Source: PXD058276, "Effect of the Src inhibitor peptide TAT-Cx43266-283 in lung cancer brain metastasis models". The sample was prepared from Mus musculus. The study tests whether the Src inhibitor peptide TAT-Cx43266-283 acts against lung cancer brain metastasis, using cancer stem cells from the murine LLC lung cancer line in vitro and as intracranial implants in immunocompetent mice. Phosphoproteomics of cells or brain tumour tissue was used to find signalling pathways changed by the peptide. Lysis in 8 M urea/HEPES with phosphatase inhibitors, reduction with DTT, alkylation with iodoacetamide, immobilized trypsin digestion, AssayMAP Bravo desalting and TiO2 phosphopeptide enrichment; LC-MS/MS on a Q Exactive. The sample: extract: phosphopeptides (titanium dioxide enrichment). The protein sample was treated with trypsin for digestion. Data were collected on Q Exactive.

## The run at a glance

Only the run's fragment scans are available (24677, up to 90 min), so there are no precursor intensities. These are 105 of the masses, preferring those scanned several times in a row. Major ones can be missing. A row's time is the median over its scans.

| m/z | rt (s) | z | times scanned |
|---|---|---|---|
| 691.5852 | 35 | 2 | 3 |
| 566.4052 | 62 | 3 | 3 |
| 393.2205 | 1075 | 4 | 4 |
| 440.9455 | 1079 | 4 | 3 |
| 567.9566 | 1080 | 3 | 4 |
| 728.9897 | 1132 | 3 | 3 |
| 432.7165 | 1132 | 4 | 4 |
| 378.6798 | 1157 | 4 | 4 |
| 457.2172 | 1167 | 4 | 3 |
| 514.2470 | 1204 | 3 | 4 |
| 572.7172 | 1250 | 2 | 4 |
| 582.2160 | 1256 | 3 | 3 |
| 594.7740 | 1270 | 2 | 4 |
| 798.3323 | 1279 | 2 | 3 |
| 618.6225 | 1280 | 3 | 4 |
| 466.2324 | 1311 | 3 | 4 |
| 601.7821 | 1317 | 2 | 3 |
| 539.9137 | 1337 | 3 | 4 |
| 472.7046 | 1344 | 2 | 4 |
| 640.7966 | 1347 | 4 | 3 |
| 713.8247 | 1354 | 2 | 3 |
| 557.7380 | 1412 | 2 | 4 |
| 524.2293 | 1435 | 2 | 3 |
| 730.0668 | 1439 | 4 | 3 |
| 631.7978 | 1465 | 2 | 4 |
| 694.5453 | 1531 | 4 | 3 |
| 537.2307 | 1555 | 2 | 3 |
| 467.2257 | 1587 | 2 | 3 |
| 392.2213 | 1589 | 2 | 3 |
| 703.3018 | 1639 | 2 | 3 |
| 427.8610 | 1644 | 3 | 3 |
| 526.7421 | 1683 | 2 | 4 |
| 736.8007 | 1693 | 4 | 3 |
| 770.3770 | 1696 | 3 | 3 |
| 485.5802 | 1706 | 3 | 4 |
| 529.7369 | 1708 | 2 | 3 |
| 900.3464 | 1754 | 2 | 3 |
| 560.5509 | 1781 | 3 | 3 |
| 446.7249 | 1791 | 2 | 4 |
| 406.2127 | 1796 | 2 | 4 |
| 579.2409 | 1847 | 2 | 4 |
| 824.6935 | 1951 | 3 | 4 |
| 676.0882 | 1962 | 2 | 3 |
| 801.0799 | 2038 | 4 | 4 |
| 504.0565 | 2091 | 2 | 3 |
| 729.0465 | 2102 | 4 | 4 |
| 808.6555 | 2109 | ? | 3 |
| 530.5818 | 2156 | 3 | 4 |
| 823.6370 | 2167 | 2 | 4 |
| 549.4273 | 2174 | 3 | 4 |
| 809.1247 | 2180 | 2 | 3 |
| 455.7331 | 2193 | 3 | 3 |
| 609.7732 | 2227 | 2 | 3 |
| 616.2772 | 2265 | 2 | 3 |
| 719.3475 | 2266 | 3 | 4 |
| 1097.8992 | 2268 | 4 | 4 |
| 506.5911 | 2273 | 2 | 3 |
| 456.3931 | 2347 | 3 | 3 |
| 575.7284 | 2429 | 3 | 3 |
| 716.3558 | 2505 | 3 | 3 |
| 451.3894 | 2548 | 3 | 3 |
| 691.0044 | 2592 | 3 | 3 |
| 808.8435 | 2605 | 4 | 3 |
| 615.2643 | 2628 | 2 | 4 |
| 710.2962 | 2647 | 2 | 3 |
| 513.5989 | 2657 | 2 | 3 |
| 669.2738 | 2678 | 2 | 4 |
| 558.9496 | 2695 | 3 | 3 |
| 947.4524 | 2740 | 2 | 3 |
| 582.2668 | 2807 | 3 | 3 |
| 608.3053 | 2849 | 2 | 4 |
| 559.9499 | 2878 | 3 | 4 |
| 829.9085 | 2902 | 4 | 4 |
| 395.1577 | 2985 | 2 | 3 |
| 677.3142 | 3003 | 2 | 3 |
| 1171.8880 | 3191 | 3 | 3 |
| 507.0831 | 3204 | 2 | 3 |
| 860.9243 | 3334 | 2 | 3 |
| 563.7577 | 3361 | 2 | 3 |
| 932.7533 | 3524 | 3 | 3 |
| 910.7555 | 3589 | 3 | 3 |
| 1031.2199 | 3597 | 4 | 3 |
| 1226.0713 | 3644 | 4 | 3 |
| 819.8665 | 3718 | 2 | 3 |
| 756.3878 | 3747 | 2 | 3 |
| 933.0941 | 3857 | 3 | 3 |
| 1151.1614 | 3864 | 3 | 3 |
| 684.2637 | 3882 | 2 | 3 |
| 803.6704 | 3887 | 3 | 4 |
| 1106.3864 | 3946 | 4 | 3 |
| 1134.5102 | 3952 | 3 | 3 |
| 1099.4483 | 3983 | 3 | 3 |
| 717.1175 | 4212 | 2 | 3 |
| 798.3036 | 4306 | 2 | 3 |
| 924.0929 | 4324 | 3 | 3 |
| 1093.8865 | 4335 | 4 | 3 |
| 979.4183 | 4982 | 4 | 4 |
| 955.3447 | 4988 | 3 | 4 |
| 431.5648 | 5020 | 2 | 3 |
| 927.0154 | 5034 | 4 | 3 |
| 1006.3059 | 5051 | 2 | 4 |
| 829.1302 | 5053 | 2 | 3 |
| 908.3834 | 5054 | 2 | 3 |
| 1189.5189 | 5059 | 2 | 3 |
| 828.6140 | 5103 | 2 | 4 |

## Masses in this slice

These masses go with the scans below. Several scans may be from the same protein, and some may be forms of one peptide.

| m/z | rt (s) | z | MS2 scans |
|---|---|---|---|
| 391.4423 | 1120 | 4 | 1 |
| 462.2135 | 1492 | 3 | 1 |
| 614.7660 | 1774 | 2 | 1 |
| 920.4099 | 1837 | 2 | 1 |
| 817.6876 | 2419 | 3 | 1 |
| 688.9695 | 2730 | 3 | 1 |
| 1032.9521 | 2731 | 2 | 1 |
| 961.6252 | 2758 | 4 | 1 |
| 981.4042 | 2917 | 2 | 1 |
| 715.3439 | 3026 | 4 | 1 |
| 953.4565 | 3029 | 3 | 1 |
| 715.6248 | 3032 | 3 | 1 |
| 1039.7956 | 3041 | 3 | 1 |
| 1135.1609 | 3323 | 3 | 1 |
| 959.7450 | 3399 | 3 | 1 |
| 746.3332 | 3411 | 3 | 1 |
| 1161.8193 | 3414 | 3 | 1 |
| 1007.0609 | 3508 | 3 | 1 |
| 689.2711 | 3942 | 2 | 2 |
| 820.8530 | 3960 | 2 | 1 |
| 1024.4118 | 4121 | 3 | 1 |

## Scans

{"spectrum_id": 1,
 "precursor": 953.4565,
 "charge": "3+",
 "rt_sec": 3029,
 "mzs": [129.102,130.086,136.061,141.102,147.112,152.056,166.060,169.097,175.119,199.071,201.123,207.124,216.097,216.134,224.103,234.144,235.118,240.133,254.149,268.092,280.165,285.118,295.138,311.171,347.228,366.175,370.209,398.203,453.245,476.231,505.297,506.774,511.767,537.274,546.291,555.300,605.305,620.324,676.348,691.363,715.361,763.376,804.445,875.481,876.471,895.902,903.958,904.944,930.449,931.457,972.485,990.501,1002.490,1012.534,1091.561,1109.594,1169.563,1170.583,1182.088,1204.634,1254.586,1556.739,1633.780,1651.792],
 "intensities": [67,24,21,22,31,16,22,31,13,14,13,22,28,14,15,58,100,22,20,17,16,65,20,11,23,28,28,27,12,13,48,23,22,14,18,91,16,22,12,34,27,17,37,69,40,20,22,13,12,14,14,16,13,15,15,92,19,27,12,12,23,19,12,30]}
Call: SQS[+79.9663]LPHSATVTLSGTSDPHALADSALSK, 0.90
Protein: TBC1 domain family member 22A (Tbc1d22a, Q8R5A6)
Annotation: int PH 235.118; y11 1109.594; y11 2+ 555.300; y9 875.481; y1-H2O 129.102; b3-H3PO4 285.118; y2 234.144; y5 505.297; y8 804.445; y7 691.363; y1 147.112; b17-H3PO4 1651.792; b2 216.097; b4-H3PO4 398.203; y1-NH3 130.086; y10 2+ 506.774; y3 347.228; y6 620.324; int PH-CO 207.124; y16 1556.739; y11-H2O 2+ 546.291; int PHALAD 605.305; b10-H3PO4 990.501; y10 1012.534; b2-NH3 199.071; y2-H2O 216.134; y4-NH3 2+ 201.123; y24 2+ 1182.088; b12-H3PO4 1204.634

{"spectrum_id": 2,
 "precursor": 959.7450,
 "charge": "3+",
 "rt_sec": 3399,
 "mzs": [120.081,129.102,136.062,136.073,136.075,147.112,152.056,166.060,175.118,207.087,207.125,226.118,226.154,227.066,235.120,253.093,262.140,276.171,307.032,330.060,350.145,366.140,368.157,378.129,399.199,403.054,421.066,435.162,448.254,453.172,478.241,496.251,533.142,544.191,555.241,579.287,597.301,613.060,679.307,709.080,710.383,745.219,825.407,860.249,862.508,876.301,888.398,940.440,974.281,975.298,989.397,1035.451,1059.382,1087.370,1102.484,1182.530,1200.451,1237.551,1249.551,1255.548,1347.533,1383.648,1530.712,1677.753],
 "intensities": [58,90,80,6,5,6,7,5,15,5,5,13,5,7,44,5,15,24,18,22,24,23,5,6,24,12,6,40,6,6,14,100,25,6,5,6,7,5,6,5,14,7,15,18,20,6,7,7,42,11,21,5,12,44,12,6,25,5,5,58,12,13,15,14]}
Call: [+42.0106]-GEHS[+79.9663]PDDNIIFFKGEEDDLTPHDK, 0.99
Protein: Metal regulatory transcription factor 1 (Mtf1, Q07243)
Annotation: y4 496.251; y1-H2O 129.102; immonium F 120.081; y11 1255.548; b9 1087.370; int PH 235.120; b8 974.281; b4-H3PO4 435.162; b4 533.142; b10 1200.451; y3 399.199; int PHD 350.145; int FK 276.171; b3 366.140; b9-H3PO4 989.397; b7 860.249; y2 262.140; y13 1530.712; y7 825.407; y4-H2O 478.241; y6 710.383; y14 1677.753; y12 1383.648; a9 1059.382; b10-H3PO4 1102.484; b11 1347.533; y8 940.440; b6 745.219; y5 597.301; b8-H3PO4 876.301; y1 147.112; b9 2+ 544.191; y5-H2O 579.287; int HD 253.093; b11-H3PO4 1249.551; int PH-CO 207.125; b18-H3PO4 2+ 1035.451; y11-H2O 1237.551; int PDDNI 555.241

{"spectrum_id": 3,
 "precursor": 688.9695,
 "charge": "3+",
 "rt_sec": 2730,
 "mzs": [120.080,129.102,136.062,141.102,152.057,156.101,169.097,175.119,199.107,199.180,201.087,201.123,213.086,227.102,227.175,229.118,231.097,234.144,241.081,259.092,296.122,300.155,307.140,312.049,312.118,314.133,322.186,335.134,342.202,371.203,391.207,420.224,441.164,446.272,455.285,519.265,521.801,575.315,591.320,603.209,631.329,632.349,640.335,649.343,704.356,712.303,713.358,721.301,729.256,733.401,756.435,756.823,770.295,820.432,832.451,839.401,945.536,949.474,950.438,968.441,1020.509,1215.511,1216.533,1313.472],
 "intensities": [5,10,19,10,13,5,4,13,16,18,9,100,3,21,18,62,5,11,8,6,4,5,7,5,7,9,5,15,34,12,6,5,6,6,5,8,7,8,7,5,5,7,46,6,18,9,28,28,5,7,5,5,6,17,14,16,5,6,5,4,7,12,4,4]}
Call: DIILAPESC[+57.0215]EGS[+79.9663]PSSAHSK, 0.98
Protein: Lethal(2) giant larvae protein homolog 1 (Llgl1, Q80Y17)
Annotation: a2 201.123; b2 229.118; b3 342.202; y7 713.358; y14-H3PO4 2+ 721.301; int PE 227.102; int II 227.175; int II-CO 199.180; y9-H3PO4 839.401; int PE-CO 199.107; y12-H3PO4 1215.511; y3 371.203; y2 234.144; int AP-CO 141.102; y1-H2O 129.102; int PES 314.133; y14 2+ 770.295; y15-H3PO4 2+ 756.823; b4 455.285; int PESC[+57.0215]E 603.209; int AP 169.097; y12 1313.472; y10-H3PO4 968.441; int PES-H2O 296.122

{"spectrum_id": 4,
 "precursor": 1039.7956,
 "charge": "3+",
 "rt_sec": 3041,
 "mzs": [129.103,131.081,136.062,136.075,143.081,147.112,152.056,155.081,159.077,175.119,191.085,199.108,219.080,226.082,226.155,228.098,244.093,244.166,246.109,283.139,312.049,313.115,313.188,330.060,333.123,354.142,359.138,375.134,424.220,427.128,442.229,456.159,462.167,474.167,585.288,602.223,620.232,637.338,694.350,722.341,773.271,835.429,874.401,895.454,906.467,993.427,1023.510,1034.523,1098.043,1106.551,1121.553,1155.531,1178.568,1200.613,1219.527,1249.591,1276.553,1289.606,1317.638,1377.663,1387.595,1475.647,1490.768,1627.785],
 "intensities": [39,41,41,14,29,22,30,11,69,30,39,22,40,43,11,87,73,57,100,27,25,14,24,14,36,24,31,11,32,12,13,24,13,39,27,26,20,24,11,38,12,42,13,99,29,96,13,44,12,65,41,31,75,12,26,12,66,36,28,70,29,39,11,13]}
Call: SASMNESTPTGITDHIAQGPEPNLEES[+79.9663]PK, 0.99
Protein: OCIA domain-containing protein 1 (Ociad1, Q9CRD0)
Annotation: b3 246.109; y8-H3PO4 895.454; y8 993.427; b3-H2O 228.098; y11-H3PO4 1178.568; int NE 244.093; y13-H3PO4 1377.663; b2 159.077; y11 1276.553; y21-H3PO4 2+ 1106.551; y2 244.166; int NE-H2O 226.082; a2 131.081; y10-H3PO4 1121.553; int SM 219.080; int SM-CO 191.085; y13 1475.647; y1-H2O 129.103; b5-NH3 474.167; int SMN 333.123; b25 2+ 1289.606; y21 2+ 1155.531; b4-H2O 359.138; y12-NH3 1387.595; int PTGITD 585.288; int QGP 283.139; y10 1219.527; b6-H2O 602.223; y3-H3PO4 313.188; int TDH 354.142; y1 147.112; int TP 199.108; b6 620.232; y4-H3PO4 442.229; y15-H3PO4 1627.785; int SMNE 462.167; y23 2+ 1249.591; y2-H2O 226.155; int GP 155.081; y14-H3PO4 1490.768; int MNE 375.134

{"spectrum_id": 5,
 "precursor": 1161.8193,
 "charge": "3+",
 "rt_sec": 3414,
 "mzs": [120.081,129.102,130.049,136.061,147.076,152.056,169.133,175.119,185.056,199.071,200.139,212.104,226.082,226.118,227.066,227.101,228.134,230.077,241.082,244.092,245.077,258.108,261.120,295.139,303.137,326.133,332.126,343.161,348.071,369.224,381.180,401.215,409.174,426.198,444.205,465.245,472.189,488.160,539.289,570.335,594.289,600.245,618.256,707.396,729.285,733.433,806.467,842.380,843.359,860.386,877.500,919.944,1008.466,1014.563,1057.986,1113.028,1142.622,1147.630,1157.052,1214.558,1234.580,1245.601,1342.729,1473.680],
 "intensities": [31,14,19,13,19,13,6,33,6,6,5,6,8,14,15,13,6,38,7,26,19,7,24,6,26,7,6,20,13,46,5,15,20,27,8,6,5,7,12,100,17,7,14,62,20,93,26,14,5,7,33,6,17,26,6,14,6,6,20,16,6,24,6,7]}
Call: GTFS[+79.9663]DQELDAQS[+79.9663]LDDEDDSLQHAVHPALNR, 0.65 / GT[+79.9663]FSDQELDAQS[+79.9663]LDDEDDSLQHAVHPALNR, 0.20
The doubt is over which residue is modified.
Protein: SLAIN motif-containing protein 2 (Slain2, Q8CI08)
Annotation (best match): y5 570.335; y6 707.396; y1 175.119; y8 877.500; immonium F 120.081; y9 1014.563; y7 806.467; y21-H3PO4 2+ 1157.052; y22-H3PO4 2+ 1214.558; b6-H3PO4 618.256; b8-H3PO4 860.386; y10 1142.622; y12 1342.729

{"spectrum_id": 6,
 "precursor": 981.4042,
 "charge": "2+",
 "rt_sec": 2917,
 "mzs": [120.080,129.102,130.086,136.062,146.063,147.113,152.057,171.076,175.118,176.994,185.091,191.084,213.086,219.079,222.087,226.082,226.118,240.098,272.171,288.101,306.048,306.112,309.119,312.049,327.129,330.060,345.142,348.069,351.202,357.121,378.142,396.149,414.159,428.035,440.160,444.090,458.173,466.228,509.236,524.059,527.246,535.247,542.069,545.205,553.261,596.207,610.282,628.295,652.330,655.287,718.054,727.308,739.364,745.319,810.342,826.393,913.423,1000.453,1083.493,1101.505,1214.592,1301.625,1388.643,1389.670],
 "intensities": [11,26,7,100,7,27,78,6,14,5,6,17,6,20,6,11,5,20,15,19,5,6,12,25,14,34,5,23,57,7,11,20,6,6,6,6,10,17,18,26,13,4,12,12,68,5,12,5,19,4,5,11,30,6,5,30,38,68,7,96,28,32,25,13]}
Call: MSSS[+79.9663]TSSLTSSSSVSDGFK, 0.60 / MSSST[+79.9663]SSLTSSSSVSDGFK, 0.25 / MSS[+79.9663]STSSLTSSSSVSDGFK, 0.10
The doubt is over which residue is modified.
Protein: Protein TANC1 (Tanc1, Q0VGY8)
Annotation (best match): y11 1101.505; y5 553.261; y10 1000.453; y3 351.202; y9 913.423; y13 1301.625; y8 826.393; y7 739.364; y12 1214.592; y1 147.113; y1-H2O 129.102; y14 1388.643; b2 219.079; y6 652.330; b3-H2O 288.101; a2 191.084; y4 466.228; immonium F 120.080; y11-H2O 1083.493; y1-NH3 130.086; b3 306.112; y5-H2O 535.247

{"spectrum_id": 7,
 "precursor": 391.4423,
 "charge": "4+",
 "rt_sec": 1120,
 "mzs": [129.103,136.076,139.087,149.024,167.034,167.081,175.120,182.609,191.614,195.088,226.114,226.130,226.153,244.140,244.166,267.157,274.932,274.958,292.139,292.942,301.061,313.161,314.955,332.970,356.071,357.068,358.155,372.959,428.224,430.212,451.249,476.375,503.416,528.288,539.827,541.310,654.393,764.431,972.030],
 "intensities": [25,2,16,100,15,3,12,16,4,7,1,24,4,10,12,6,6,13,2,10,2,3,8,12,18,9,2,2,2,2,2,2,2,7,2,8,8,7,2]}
Call: RSS[+79.9663]PPGHYTQKPK, 0.90 / RS[+79.9663]SPPGHYTQKPK, 0.05
The doubt is over which residue is modified.
Protein: OCIA domain-containing protein 1 (Ociad1, Q9CRD0)
Annotation (best match): y1-H2O 129.103; b2-H2O 226.130; y2 244.166; b2 244.140; y9 2+ 528.288; y6 764.431; y2-H2O 226.153; b3-H3PO4 313.161; immonium Y 136.076; y7 2+ 451.249

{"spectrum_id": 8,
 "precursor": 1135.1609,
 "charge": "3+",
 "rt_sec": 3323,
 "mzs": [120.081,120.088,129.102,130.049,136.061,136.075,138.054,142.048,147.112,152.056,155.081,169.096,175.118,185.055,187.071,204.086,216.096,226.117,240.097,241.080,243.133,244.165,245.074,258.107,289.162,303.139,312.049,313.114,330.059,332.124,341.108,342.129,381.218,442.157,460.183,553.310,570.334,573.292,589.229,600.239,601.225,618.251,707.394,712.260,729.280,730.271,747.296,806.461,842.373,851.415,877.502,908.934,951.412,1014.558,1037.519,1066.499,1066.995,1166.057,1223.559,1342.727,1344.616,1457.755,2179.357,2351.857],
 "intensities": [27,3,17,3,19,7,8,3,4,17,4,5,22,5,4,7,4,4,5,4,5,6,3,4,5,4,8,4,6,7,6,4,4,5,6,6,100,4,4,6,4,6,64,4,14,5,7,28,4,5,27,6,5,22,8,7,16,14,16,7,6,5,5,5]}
Call: GTFS[+79.9663]DQELDAQSLDDEDDSLQHAVHPALNR, 0.75 / GT[+79.9663]FSDQELDAQSLDDEDDSLQHAVHPALNR, 0.20
The doubt is over which residue is modified.
Protein: SLAIN motif-containing protein 2 (Slain2, Q8CI08)
Annotation (best match): y5 570.334; y6 707.394; y7 806.461; immonium F 120.081; y8 877.502; y1 175.118; y9 1014.558; y22 2+ 1223.559; y19 2+ isotope 1066.995; y21 2+ 1166.057; y12 1342.727; y19 2+ 1066.499; b7-H3PO4 747.296; y24 2+ 1344.616; y5-NH3 553.310; y16 2+ 908.934; b6-H3PO4 618.251; int PA 169.096; y15 2+ 851.415; int QE-H2O 240.097; y2 289.162; y13 1457.755; int EL 243.133; int QE 258.107; int DA 187.071; int QS 216.096; int DE 245.074

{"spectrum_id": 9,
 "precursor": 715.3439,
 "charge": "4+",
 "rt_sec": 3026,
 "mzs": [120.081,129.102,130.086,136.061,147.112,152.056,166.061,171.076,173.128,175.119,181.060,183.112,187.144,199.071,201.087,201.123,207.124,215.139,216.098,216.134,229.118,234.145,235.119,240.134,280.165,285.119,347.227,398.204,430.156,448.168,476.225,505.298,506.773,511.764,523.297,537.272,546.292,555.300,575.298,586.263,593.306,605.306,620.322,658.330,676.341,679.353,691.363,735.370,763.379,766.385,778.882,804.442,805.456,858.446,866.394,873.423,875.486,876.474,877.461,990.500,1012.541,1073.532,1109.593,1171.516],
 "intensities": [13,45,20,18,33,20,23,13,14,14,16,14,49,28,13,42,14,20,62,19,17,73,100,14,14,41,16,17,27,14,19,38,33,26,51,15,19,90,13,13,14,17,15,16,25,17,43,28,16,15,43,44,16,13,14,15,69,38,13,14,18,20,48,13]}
The same neutral mass as scan 1, in a different charge state and at about the same time. Shared peaks include that scan's y6, y7, y8, y9, y10, y10 2+, y11 and y11 2+.
Call: SQS[+79.9663]LPHSATVTLSGTSDPHALADSALSK, 0.65 / SQSLPHS[+79.9663]ATVTLSGTSDPHALADSALSK, 0.20 / SQSLPHSAT[+79.9663]VTLSGTSDPHALADSALSK, 0.15
The doubt is over which residue is modified.
Protein: TBC1 domain family member 22A (Tbc1d22a, Q8R5A6)
Annotation (best match): int PH 235.119; y11 2+ 555.300; y2 234.145; y9 875.486; b2 216.098; int TL-CO 187.144; y11 1109.593; y1-H2O 129.102; y8 804.442; y7 691.363; y16 2+ 778.882; y4-NH3 2+ 201.123; b3-H3PO4 285.119; y5 505.298; y10 2+ 506.773; y1 147.112; y15 2+ 735.370; b2-NH3 199.071; int TL 215.139; y1-NH3 130.086; y2-H2O 216.134; y11-H2O 2+ 546.292; y10 1012.541; int PHALAD 605.306; b4-H3PO4 398.204; y3 347.227; y6 620.322; int PHSATV 593.306; b17-H2O 2+ 866.394; int PH-CO 207.124; b10-H3PO4 990.500; b11-H2O 2+ 586.263; y9-NH3 858.446; b11-H2O 1171.516

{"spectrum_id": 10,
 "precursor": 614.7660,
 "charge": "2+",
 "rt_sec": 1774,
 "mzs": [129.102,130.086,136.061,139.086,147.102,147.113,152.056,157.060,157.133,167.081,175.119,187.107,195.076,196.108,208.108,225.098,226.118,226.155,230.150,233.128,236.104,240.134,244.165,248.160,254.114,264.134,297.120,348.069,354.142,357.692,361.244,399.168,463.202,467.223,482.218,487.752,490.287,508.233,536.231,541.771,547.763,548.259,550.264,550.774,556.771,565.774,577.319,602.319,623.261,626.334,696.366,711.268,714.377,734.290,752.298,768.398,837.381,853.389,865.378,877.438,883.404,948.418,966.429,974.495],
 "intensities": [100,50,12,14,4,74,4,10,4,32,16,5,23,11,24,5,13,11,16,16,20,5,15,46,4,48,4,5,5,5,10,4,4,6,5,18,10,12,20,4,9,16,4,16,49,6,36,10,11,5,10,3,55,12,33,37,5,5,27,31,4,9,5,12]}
Call: SS[+79.9663]PYHSELTK, 0.75 / S[+79.9663]SPYHSELTK, 0.25
The doubt is over which residue is modified.
Protein: Protein SREK1IP1 (Srek1ip1, Q4V9W2)
Annotation (best match): y1-H2O 129.102; y1 147.113; y6 714.377; y1-NH3 130.086; y2 248.160; y5 577.319; y7 877.438; y8 2+ 487.752; y2-H2O 230.150; y8 974.495; y6-H2O 696.366; b2-H3PO4 157.060; y3 361.244; y4 490.287; int HSEL 467.223; precursor-H3PO4 2+ 565.774; y6 2+ 357.692; int HSE 354.142; b3-H3PO4 254.114

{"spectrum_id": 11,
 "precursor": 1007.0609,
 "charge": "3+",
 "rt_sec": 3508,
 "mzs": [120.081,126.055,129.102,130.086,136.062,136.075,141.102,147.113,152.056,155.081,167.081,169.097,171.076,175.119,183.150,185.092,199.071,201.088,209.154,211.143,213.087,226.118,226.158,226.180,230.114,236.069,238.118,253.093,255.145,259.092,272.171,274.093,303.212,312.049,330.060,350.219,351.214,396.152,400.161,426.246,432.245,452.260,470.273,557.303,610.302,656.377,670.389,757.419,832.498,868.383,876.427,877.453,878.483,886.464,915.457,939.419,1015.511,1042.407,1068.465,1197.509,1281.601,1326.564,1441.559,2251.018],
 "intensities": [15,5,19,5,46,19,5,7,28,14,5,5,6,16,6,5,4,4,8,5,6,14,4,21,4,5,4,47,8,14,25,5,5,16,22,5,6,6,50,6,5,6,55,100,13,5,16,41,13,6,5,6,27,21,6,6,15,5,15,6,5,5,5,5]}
Call: DHFPIEEAEEEDTS[+79.9663]S[+79.9663]QEESISPTPR, 0.65 / DHFPIEEAEEEDT[+79.9663]SS[+79.9663]QEESISPTPR, 0.20 / DHFPIEEAEEEDT[+79.9663]S[+79.9663]SQEESISPTPR, 0.15
The doubt is over which residue is modified.
Protein: Protein TANC1 (Tanc1, Q0VGY8)
Annotation (best match): y5 557.303; y4 470.273; b3 400.161; b2 253.093; y7 757.419; y2 272.171; y8 886.464; y6 670.389; y1 175.119; y9 1015.511; immonium F 120.081; b9 1068.465; int EE 259.092; b5 610.302; y2-NH3 255.145; int PI-CO 183.150; b8 939.419; b7 868.383; y4-H2O 452.260; b10 1197.509; b11 1326.564; b12 1441.559; int SP 185.092; int SP-H2O 167.081; int PI 211.143; int EA 201.088

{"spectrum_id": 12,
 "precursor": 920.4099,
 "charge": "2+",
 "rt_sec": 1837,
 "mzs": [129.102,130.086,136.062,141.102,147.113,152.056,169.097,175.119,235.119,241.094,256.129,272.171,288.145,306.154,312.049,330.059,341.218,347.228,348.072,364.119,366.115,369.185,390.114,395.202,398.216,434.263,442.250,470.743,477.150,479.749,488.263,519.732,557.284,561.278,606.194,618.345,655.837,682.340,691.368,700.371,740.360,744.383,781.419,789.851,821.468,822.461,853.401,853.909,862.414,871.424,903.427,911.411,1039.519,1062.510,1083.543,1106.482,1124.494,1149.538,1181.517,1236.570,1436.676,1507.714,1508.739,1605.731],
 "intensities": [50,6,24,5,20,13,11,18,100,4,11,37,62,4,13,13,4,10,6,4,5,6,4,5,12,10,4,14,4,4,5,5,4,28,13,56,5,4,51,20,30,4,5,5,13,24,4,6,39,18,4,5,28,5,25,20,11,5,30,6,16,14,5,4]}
Call: HPASLSSSGSSGS[+79.9663]PSSSIK, 0.80 / HPASLSSSGSS[+79.9663]GSPSSSIK, 0.10
The doubt is over which residue is modified.
Protein: Protein TANC1 (Tanc1, Q0VGY8)
Annotation (best match): b2 235.119; b3-H2O 288.145; y6 618.345; y1-H2O 129.102; y1 147.113; precursor-H3PO4 2+ 871.424; y16-H3PO4 1436.676; y17-H3PO4 1507.714; int PAS 256.129; b13-H3PO4 1124.494; y3 347.228; y4 434.263; y14-H3PO4 1236.570; y1-NH3 130.086; b5-H2O 488.263; b10 911.411; y12-H3PO4 1062.510; y13-H3PO4 1149.538; y17 1605.731; y8-H3PO4 744.383; b3 306.154

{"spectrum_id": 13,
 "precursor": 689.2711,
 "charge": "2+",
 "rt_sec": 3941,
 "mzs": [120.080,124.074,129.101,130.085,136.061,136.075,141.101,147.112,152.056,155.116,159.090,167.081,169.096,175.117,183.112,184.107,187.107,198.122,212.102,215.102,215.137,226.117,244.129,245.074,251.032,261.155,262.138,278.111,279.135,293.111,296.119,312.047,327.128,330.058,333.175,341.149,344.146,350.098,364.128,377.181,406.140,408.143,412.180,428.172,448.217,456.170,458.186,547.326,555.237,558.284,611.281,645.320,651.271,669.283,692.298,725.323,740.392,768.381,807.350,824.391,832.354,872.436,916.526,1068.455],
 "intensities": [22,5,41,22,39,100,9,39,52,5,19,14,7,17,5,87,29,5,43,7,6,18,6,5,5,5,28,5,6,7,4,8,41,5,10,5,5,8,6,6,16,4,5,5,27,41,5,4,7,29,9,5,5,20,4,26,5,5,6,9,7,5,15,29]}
Call: no confident match

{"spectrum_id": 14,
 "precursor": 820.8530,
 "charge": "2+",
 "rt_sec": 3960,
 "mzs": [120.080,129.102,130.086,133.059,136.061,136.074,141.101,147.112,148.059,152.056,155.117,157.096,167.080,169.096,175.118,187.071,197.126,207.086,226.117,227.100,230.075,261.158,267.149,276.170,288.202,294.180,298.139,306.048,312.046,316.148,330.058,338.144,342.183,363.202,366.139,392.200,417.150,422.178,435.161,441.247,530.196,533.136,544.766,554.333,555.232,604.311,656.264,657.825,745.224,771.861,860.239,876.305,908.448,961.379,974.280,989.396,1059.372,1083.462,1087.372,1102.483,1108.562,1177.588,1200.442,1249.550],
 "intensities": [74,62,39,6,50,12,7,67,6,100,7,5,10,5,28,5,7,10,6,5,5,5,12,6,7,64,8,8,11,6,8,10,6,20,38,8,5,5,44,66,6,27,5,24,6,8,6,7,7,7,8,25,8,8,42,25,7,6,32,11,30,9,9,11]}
Compared with scan 2, this peptide measures about 1236.52 Da lighter. Shared peaks include scan 2's b3, b4, b6, b7, b8, b9, b10 and y1.
Call: [+42.0106]-GEHS[+79.9663]PDDNIIFFK, 0.99
Protein: Metal regulatory transcription factor 1 (Mtf1, Q07243)
Annotation: immonium F 120.080; y1 147.112; y3 441.247; y2 294.180; y1-H2O 129.102; b4-H3PO4 435.161; b8 974.280; y1-NH3 130.086; b3 366.139; b9 1087.372; y9 1108.562; b4 533.136; b9-H3PO4 989.396; b8-H3PO4 876.305; y4 554.333; b10-H3PO4 1102.483; b11-H3PO4 1249.550; a3 338.144; b10 1200.442; y10-H3PO4 1177.588; b7 860.239; y11-H3PO4 2+ 657.825; a9 1059.372; precursor-H3PO4 2+ 771.861; b6 745.224; y2-H2O 276.170; int IF 261.158; int DN 230.075

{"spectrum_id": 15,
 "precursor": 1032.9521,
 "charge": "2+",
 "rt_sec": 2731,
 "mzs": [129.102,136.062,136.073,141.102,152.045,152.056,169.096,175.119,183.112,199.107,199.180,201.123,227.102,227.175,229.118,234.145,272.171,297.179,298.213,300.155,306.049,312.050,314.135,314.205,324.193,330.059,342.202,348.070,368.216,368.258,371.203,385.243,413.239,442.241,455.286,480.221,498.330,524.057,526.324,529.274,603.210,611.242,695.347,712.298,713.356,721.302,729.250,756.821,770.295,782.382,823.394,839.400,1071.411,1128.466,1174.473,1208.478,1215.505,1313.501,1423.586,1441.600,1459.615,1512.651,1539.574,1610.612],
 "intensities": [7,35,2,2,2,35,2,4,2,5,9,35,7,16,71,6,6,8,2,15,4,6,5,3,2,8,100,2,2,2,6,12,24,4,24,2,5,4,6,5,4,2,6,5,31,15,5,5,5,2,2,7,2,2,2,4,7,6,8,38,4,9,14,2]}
Same neutral mass as scan 3, in a different charge state and at about the same time. Recurring here: that scan's b2, b3, b4, y2, y3, y7 and y14 2+.
Call: DIILAPESC[+57.0215]EGS[+79.9663]PSSAHSK, 0.98
Protein: Lethal(2) giant larvae protein homolog 1 (Llgl1, Q80Y17)
Annotation: b3 342.202; b2 229.118; y14-H3PO4 1441.600; a2 201.123; y7 713.356; b4 455.286; int II 227.175; y14-H3PO4 2+ 721.302; y14 1539.574; int II-CO 199.180; y1-H2O 129.102; y9-H3PO4 839.400; int PE 227.102; y12-H3PO4 1215.505; b5 526.324; y2 234.145; y7-H2O 695.347; y3 371.203; a5 498.330; y14 2+ 770.295; int PE-CO 199.107; y5 529.274; int PES 314.135; y15-H3PO4 2+ 756.821; y4 442.241; int PESC[+57.0215]E 603.210; a3 314.205; int AP 169.096; y15 1610.612; int PSSAH 480.221; int ILA 298.213; y8-H3PO4 782.382; y11-H3PO4 1128.466; b3-H2O 324.193; int AP-CO 141.102

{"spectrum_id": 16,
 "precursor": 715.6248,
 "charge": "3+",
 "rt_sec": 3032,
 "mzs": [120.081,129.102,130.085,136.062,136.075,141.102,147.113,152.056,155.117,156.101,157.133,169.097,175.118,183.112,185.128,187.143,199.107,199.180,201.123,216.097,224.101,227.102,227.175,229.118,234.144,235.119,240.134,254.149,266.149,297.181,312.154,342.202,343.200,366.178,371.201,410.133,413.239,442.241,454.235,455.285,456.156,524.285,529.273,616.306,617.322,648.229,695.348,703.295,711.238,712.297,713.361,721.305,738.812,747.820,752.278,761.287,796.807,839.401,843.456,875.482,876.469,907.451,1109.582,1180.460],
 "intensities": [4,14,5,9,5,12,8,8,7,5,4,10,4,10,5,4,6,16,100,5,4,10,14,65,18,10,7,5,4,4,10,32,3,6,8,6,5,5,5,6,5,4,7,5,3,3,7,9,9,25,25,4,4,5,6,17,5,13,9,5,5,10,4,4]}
Against scan 15, this peptide measures about 79.96 Da heavier. Recurring here: scan 15's b2, b3, b4, y2, y3, y4, y5 and y7.
Call: DIILAPES[+79.9663]C[+57.0215]EGS[+79.9663]PSSAHSK, 0.99
Protein: Lethal(2) giant larvae protein homolog 1 (Llgl1, Q80Y17)
Annotation: a2 201.123; b2 229.118; b3 342.202; y7 713.361; y2 234.144; y14-H3PO4 2+ 761.287; int II-CO 199.180; int II 227.175; y1-H2O 129.102; y9-H3PO4 839.401; int AP-CO 141.102; int PE 227.102; int AP 169.097; y3 371.201; y1 147.113; y7-H2O 695.348; y5 529.273; b4 455.285; int PE-CO 199.107; y1-NH3 130.085; y15-H3PO4 2+ 796.807; y4 442.241; int LA 185.128; y6 616.306; int LA-CO 157.133

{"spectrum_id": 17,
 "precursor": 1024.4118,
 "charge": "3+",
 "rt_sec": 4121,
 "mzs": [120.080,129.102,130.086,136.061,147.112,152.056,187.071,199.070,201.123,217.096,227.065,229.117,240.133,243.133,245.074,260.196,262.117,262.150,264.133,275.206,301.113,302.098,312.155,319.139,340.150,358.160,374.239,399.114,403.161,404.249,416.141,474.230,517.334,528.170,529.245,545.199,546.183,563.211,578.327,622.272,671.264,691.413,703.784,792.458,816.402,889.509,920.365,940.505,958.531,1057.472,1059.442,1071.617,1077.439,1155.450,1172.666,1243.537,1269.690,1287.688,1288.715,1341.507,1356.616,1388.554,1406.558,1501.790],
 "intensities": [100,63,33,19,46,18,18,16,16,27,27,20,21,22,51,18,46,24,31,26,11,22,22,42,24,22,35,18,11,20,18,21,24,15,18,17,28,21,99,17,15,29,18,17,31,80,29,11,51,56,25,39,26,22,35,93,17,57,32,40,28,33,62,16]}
Call: EDLESMDKEVDDILGEGS[+79.9663]DDS[+79.9663]DIEKK, 0.90
Protein: RNA polymerase II subunit A C-terminal domain phosphatase (Ctdp1, Q7TSG2)
Annotation: y1-H2O 129.102; b12 1406.558; b2 245.074; y1 147.112; y12-H3PO4 1341.507; b12-H2O 1388.554; y1-NH3 130.086; y7-H3PO4 816.402; b2-H2O 227.065; y2 275.206; b9 1077.439; b3-H2O 340.150; y4 517.334; y10-H3PO4 1155.450; b3 358.160; y3 404.249; b12 2+ 703.784; y12-H3PO4 2+ 671.264

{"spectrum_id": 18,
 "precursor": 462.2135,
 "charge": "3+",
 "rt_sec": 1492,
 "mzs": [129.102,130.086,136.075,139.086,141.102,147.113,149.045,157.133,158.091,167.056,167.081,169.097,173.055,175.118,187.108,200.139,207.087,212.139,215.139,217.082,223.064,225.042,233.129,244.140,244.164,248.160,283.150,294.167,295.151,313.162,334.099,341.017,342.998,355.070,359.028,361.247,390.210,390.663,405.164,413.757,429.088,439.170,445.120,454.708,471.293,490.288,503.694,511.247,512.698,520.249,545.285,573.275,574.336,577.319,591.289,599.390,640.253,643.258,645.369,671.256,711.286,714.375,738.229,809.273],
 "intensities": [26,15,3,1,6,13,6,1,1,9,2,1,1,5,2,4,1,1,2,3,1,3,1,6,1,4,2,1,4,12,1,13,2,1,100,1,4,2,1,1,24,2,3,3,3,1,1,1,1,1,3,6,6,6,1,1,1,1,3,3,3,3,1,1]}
Call: RSS[+79.9663]PYHSELTK, 0.95
Protein: Protein SREK1IP1 (Srek1ip1, Q4V9W2)
Annotation: y1-H2O 129.102; y1-NH3 130.086; y1 147.113; b3-H3PO4 313.162; b5-H3PO4 573.275; b2 244.140; y5 577.319; y2 248.160; immonium Y 136.075; y6 714.375; b5 671.256; b7-H2O 2+ 439.170; b8 2+ 512.698; a5 643.258; b8-H2O 2+ 503.694; y3 361.247; y4 490.288; b9-H3PO4 2+ 520.249

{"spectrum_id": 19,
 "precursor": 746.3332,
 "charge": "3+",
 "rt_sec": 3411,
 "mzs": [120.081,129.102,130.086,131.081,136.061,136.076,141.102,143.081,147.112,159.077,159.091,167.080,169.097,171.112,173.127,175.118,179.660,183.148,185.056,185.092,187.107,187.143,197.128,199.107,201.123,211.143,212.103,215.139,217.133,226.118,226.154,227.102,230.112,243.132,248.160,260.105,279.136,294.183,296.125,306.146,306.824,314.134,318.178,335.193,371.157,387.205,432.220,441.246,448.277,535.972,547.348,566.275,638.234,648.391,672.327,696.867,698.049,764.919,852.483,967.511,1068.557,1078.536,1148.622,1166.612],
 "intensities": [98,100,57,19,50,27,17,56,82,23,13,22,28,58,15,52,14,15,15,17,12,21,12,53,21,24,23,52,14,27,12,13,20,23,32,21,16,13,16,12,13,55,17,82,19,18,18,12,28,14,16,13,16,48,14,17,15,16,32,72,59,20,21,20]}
Call: AASADSTTEGT[+79.9663]PTDGFTVLSTK, 0.45 / AASADS[+79.9663]TTEGTPTDGFTVLSTK, 0.25 / AASADSTT[+79.9663]EGTPTDGFTVLSTK, 0.10 / AASADST[+79.9663]TEGTPTDGFTVLSTK, 0.10
The doubt is over which residue is modified.
Protein: Core histone macro-H2A.1 (Macroh2a1, Q9QZQ8)
Annotation (best match): y1-H2O 129.102; immonium F 120.081; y1 147.112; y3 335.193; y9 967.511; y10 1068.557; y1-NH3 130.086; b2 143.081; int PTD 314.134; y6 648.391; y2 248.160; y8 852.483; y4 448.277; b3-H2O 212.103; b3 230.112; int PTDG 371.157; int PTD-H2O 296.125; y5 547.348; int GFT 306.146

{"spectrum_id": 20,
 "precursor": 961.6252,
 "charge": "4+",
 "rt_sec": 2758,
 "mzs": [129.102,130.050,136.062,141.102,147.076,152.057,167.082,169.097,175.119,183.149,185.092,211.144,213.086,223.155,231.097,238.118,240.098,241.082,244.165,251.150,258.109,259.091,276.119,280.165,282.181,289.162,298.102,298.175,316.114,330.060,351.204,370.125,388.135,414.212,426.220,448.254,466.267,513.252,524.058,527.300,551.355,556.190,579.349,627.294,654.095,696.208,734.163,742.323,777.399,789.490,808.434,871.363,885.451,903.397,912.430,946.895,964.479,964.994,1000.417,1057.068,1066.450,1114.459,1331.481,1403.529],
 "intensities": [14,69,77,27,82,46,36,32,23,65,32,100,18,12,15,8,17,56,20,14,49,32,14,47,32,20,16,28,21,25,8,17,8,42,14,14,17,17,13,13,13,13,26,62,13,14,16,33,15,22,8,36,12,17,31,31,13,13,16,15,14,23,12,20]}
Call: LPAPSLPLMM[+15.9949]EGNGNGHEHC[+57.0215]S[+79.9663]DC[+57.0215]ENEEDNSHNR, 0.55 / LPAPSLPLM[+15.9949]MEGNGNGHEHC[+57.0215]S[+79.9663]DC[+57.0215]ENEEDNSHNR, 0.35
The doubt is over which residue is modified.
Protein: Glycylpeptide N-tetradecanoyltransferase 1 (Nmt1, O70310)
Annotation (best match): b2 211.144; a2 183.149; y5 627.294; int PSL-H2O 280.165; y7 871.363; y6 742.323; b3 282.181; int PSL 298.175; b6 579.349; y9 1114.459; y1 175.119; b8 789.490; y11 1403.529; y2 289.162; b5 466.267; y4 513.252; y8 1000.417; b5-H2O 448.254; y3 426.220; a6 551.355

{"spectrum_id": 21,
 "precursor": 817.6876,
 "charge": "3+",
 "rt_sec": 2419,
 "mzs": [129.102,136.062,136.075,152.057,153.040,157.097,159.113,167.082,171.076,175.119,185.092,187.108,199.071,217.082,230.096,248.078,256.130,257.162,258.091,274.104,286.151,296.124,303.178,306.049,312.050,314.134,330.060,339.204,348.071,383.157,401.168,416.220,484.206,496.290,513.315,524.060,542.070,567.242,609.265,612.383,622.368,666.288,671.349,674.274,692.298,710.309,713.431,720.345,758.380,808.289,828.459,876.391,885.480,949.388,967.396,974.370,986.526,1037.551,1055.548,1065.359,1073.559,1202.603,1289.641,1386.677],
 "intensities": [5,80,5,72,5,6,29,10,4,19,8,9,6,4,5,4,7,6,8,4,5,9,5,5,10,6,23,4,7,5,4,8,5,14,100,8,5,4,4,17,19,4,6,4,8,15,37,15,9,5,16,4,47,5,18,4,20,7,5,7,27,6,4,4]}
Call: SVS[+79.9663]ESHTPC[+57.0215]PSESTGDTVPLQR, 0.45 / SVSES[+79.9663]HTPC[+57.0215]PSESTGDTVPLQR, 0.30 / SVSESHT[+79.9663]PC[+57.0215]PSESTGDTVPLQR, 0.20
The doubt is over which residue is modified.
Protein: TBC1 domain family member 22A (Tbc1d22a, Q8R5A6)
Annotation (best match): y4 513.315; y8 885.480; y6 713.431; a2 159.113; y10 1073.559; y9 986.526; y1 175.119; b9-H3PO4 967.396; y5 612.383; y7 828.459; b7-H3PO4 710.309; y4-NH3 496.290; int PS-H2O 167.082; int PSE-H2O 296.124; b2 187.108; int PS 185.092; int PC[+57.0215] 258.091; b3-H3PO4 256.130; int PSE 314.134; y11 1202.603; y4 2+ 257.162; int PS-CO 157.097; int ES-H2O 199.071; y2 303.178; b9-H3PO4 2+ 484.206; y10-H2O 1055.548; b7 808.289; int PC[+57.0215]-CO 230.096; y2-NH3 286.151; int PSES 401.168; int TGD 274.104; b6-H3PO4 609.265; int PLQ 339.204; int ES 217.082; y12 1289.641; y13 1386.677

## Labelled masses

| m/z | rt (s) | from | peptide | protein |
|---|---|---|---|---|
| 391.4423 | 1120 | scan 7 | RSS[+79.9663]PPGHYTQKPK (site uncertain) | Ociad1 |
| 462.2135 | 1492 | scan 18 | RSS[+79.9663]PYHSELTK | Srek1ip1 |
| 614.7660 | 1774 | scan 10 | SS[+79.9663]PYHSELTK (site uncertain) | Srek1ip1 |
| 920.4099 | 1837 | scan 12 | HPASLSSSGSSGS[+79.9663]PSSSIK (site uncertain) | Tanc1 |
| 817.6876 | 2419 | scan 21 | SVS[+79.9663]ESHTPC[+57.0215]PSESTGDTVPLQR (site uncertain) | Tbc1d22a |
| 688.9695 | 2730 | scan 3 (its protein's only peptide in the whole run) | DIILAPESC[+57.0215]EGS[+79.9663]PSSAHSK | Llgl1 (rests on one peptide) |
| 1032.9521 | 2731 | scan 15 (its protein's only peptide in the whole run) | DIILAPESC[+57.0215]EGS[+79.9663]PSSAHSK | Llgl1 (rests on one peptide) |
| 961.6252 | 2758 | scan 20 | LPAPSLPLMM[+15.9949]EGNGNGHEHC[+57.0215]S[+79.9663]DC[+57.0215]ENEEDNSHNR (site uncertain) | Nmt1 |
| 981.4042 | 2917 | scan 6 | MSSS[+79.9663]TSSLTSSSSVSDGFK (site uncertain) | Tanc1 |
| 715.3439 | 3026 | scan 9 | SQS[+79.9663]LPHSATVTLSGTSDPHALADSALSK (site uncertain) | Tbc1d22a |
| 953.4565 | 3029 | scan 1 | SQS[+79.9663]LPHSATVTLSGTSDPHALADSALSK | Tbc1d22a |
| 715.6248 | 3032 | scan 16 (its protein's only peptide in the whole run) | DIILAPES[+79.9663]C[+57.0215]EGS[+79.9663]PSSAHSK | Llgl1 (rests on one peptide) |
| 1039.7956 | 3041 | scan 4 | SASMNESTPTGITDHIAQGPEPNLEES[+79.9663]PK | Ociad1 |
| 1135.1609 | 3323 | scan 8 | GTFS[+79.9663]DQELDAQSLDDEDDSLQHAVHPALNR (site uncertain) | Slain2 |
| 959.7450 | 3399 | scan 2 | [+42.0106]-GEHS[+79.9663]PDDNIIFFKGEEDDLTPHDK | Mtf1 |
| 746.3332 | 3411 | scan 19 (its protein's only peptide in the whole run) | AASADSTTEGT[+79.9663]PTDGFTVLSTK (site uncertain) | Macroh2a1 (rests on one peptide) |
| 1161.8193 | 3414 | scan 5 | GTFS[+79.9663]DQELDAQS[+79.9663]LDDEDDSLQHAVHPALNR (site uncertain) | Slain2 |
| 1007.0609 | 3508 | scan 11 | DHFPIEEAEEEDTS[+79.9663]S[+79.9663]QEESISPTPR (site uncertain) | Tanc1 |
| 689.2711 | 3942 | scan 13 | unassigned | - |
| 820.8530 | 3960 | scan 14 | [+42.0106]-GEHS[+79.9663]PDDNIIFFK | Mtf1 |
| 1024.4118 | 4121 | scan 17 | EDLESMDKEVDDILGEGS[+79.9663]DDS[+79.9663]DIEKK | Ctdp1 |

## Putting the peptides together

- Scans 1, 9 and 21: 2 peptides of TBC1 domain family member 22A (Tbc1d22a, Q8R5A6). These scans cover residues 142-191 of its 516 residues.
- Scans 2 and 14: 2 peptides of Metal regulatory transcription factor 1 (Mtf1, Q07243). These scans cover residues 2-25 of its 675 residues.
- Scans 4 and 7: 2 peptides of OCIA domain-containing protein 1 (Ociad1, Q9CRD0). These scans cover residues 121-133 and 167-195 of its 247 residues.
- Scans 6, 11 and 12: 3 peptides of Protein TANC1 (Tanc1, Q0VGY8). These scans cover residues 1449-1473 and 1653-1690 of its 1856 residues.
- Scans 10 and 18: 2 peptides of Protein SREK1IP1 (Srek1ip1, Q4V9W2). These scans cover residues 142-152 of its 153 residues.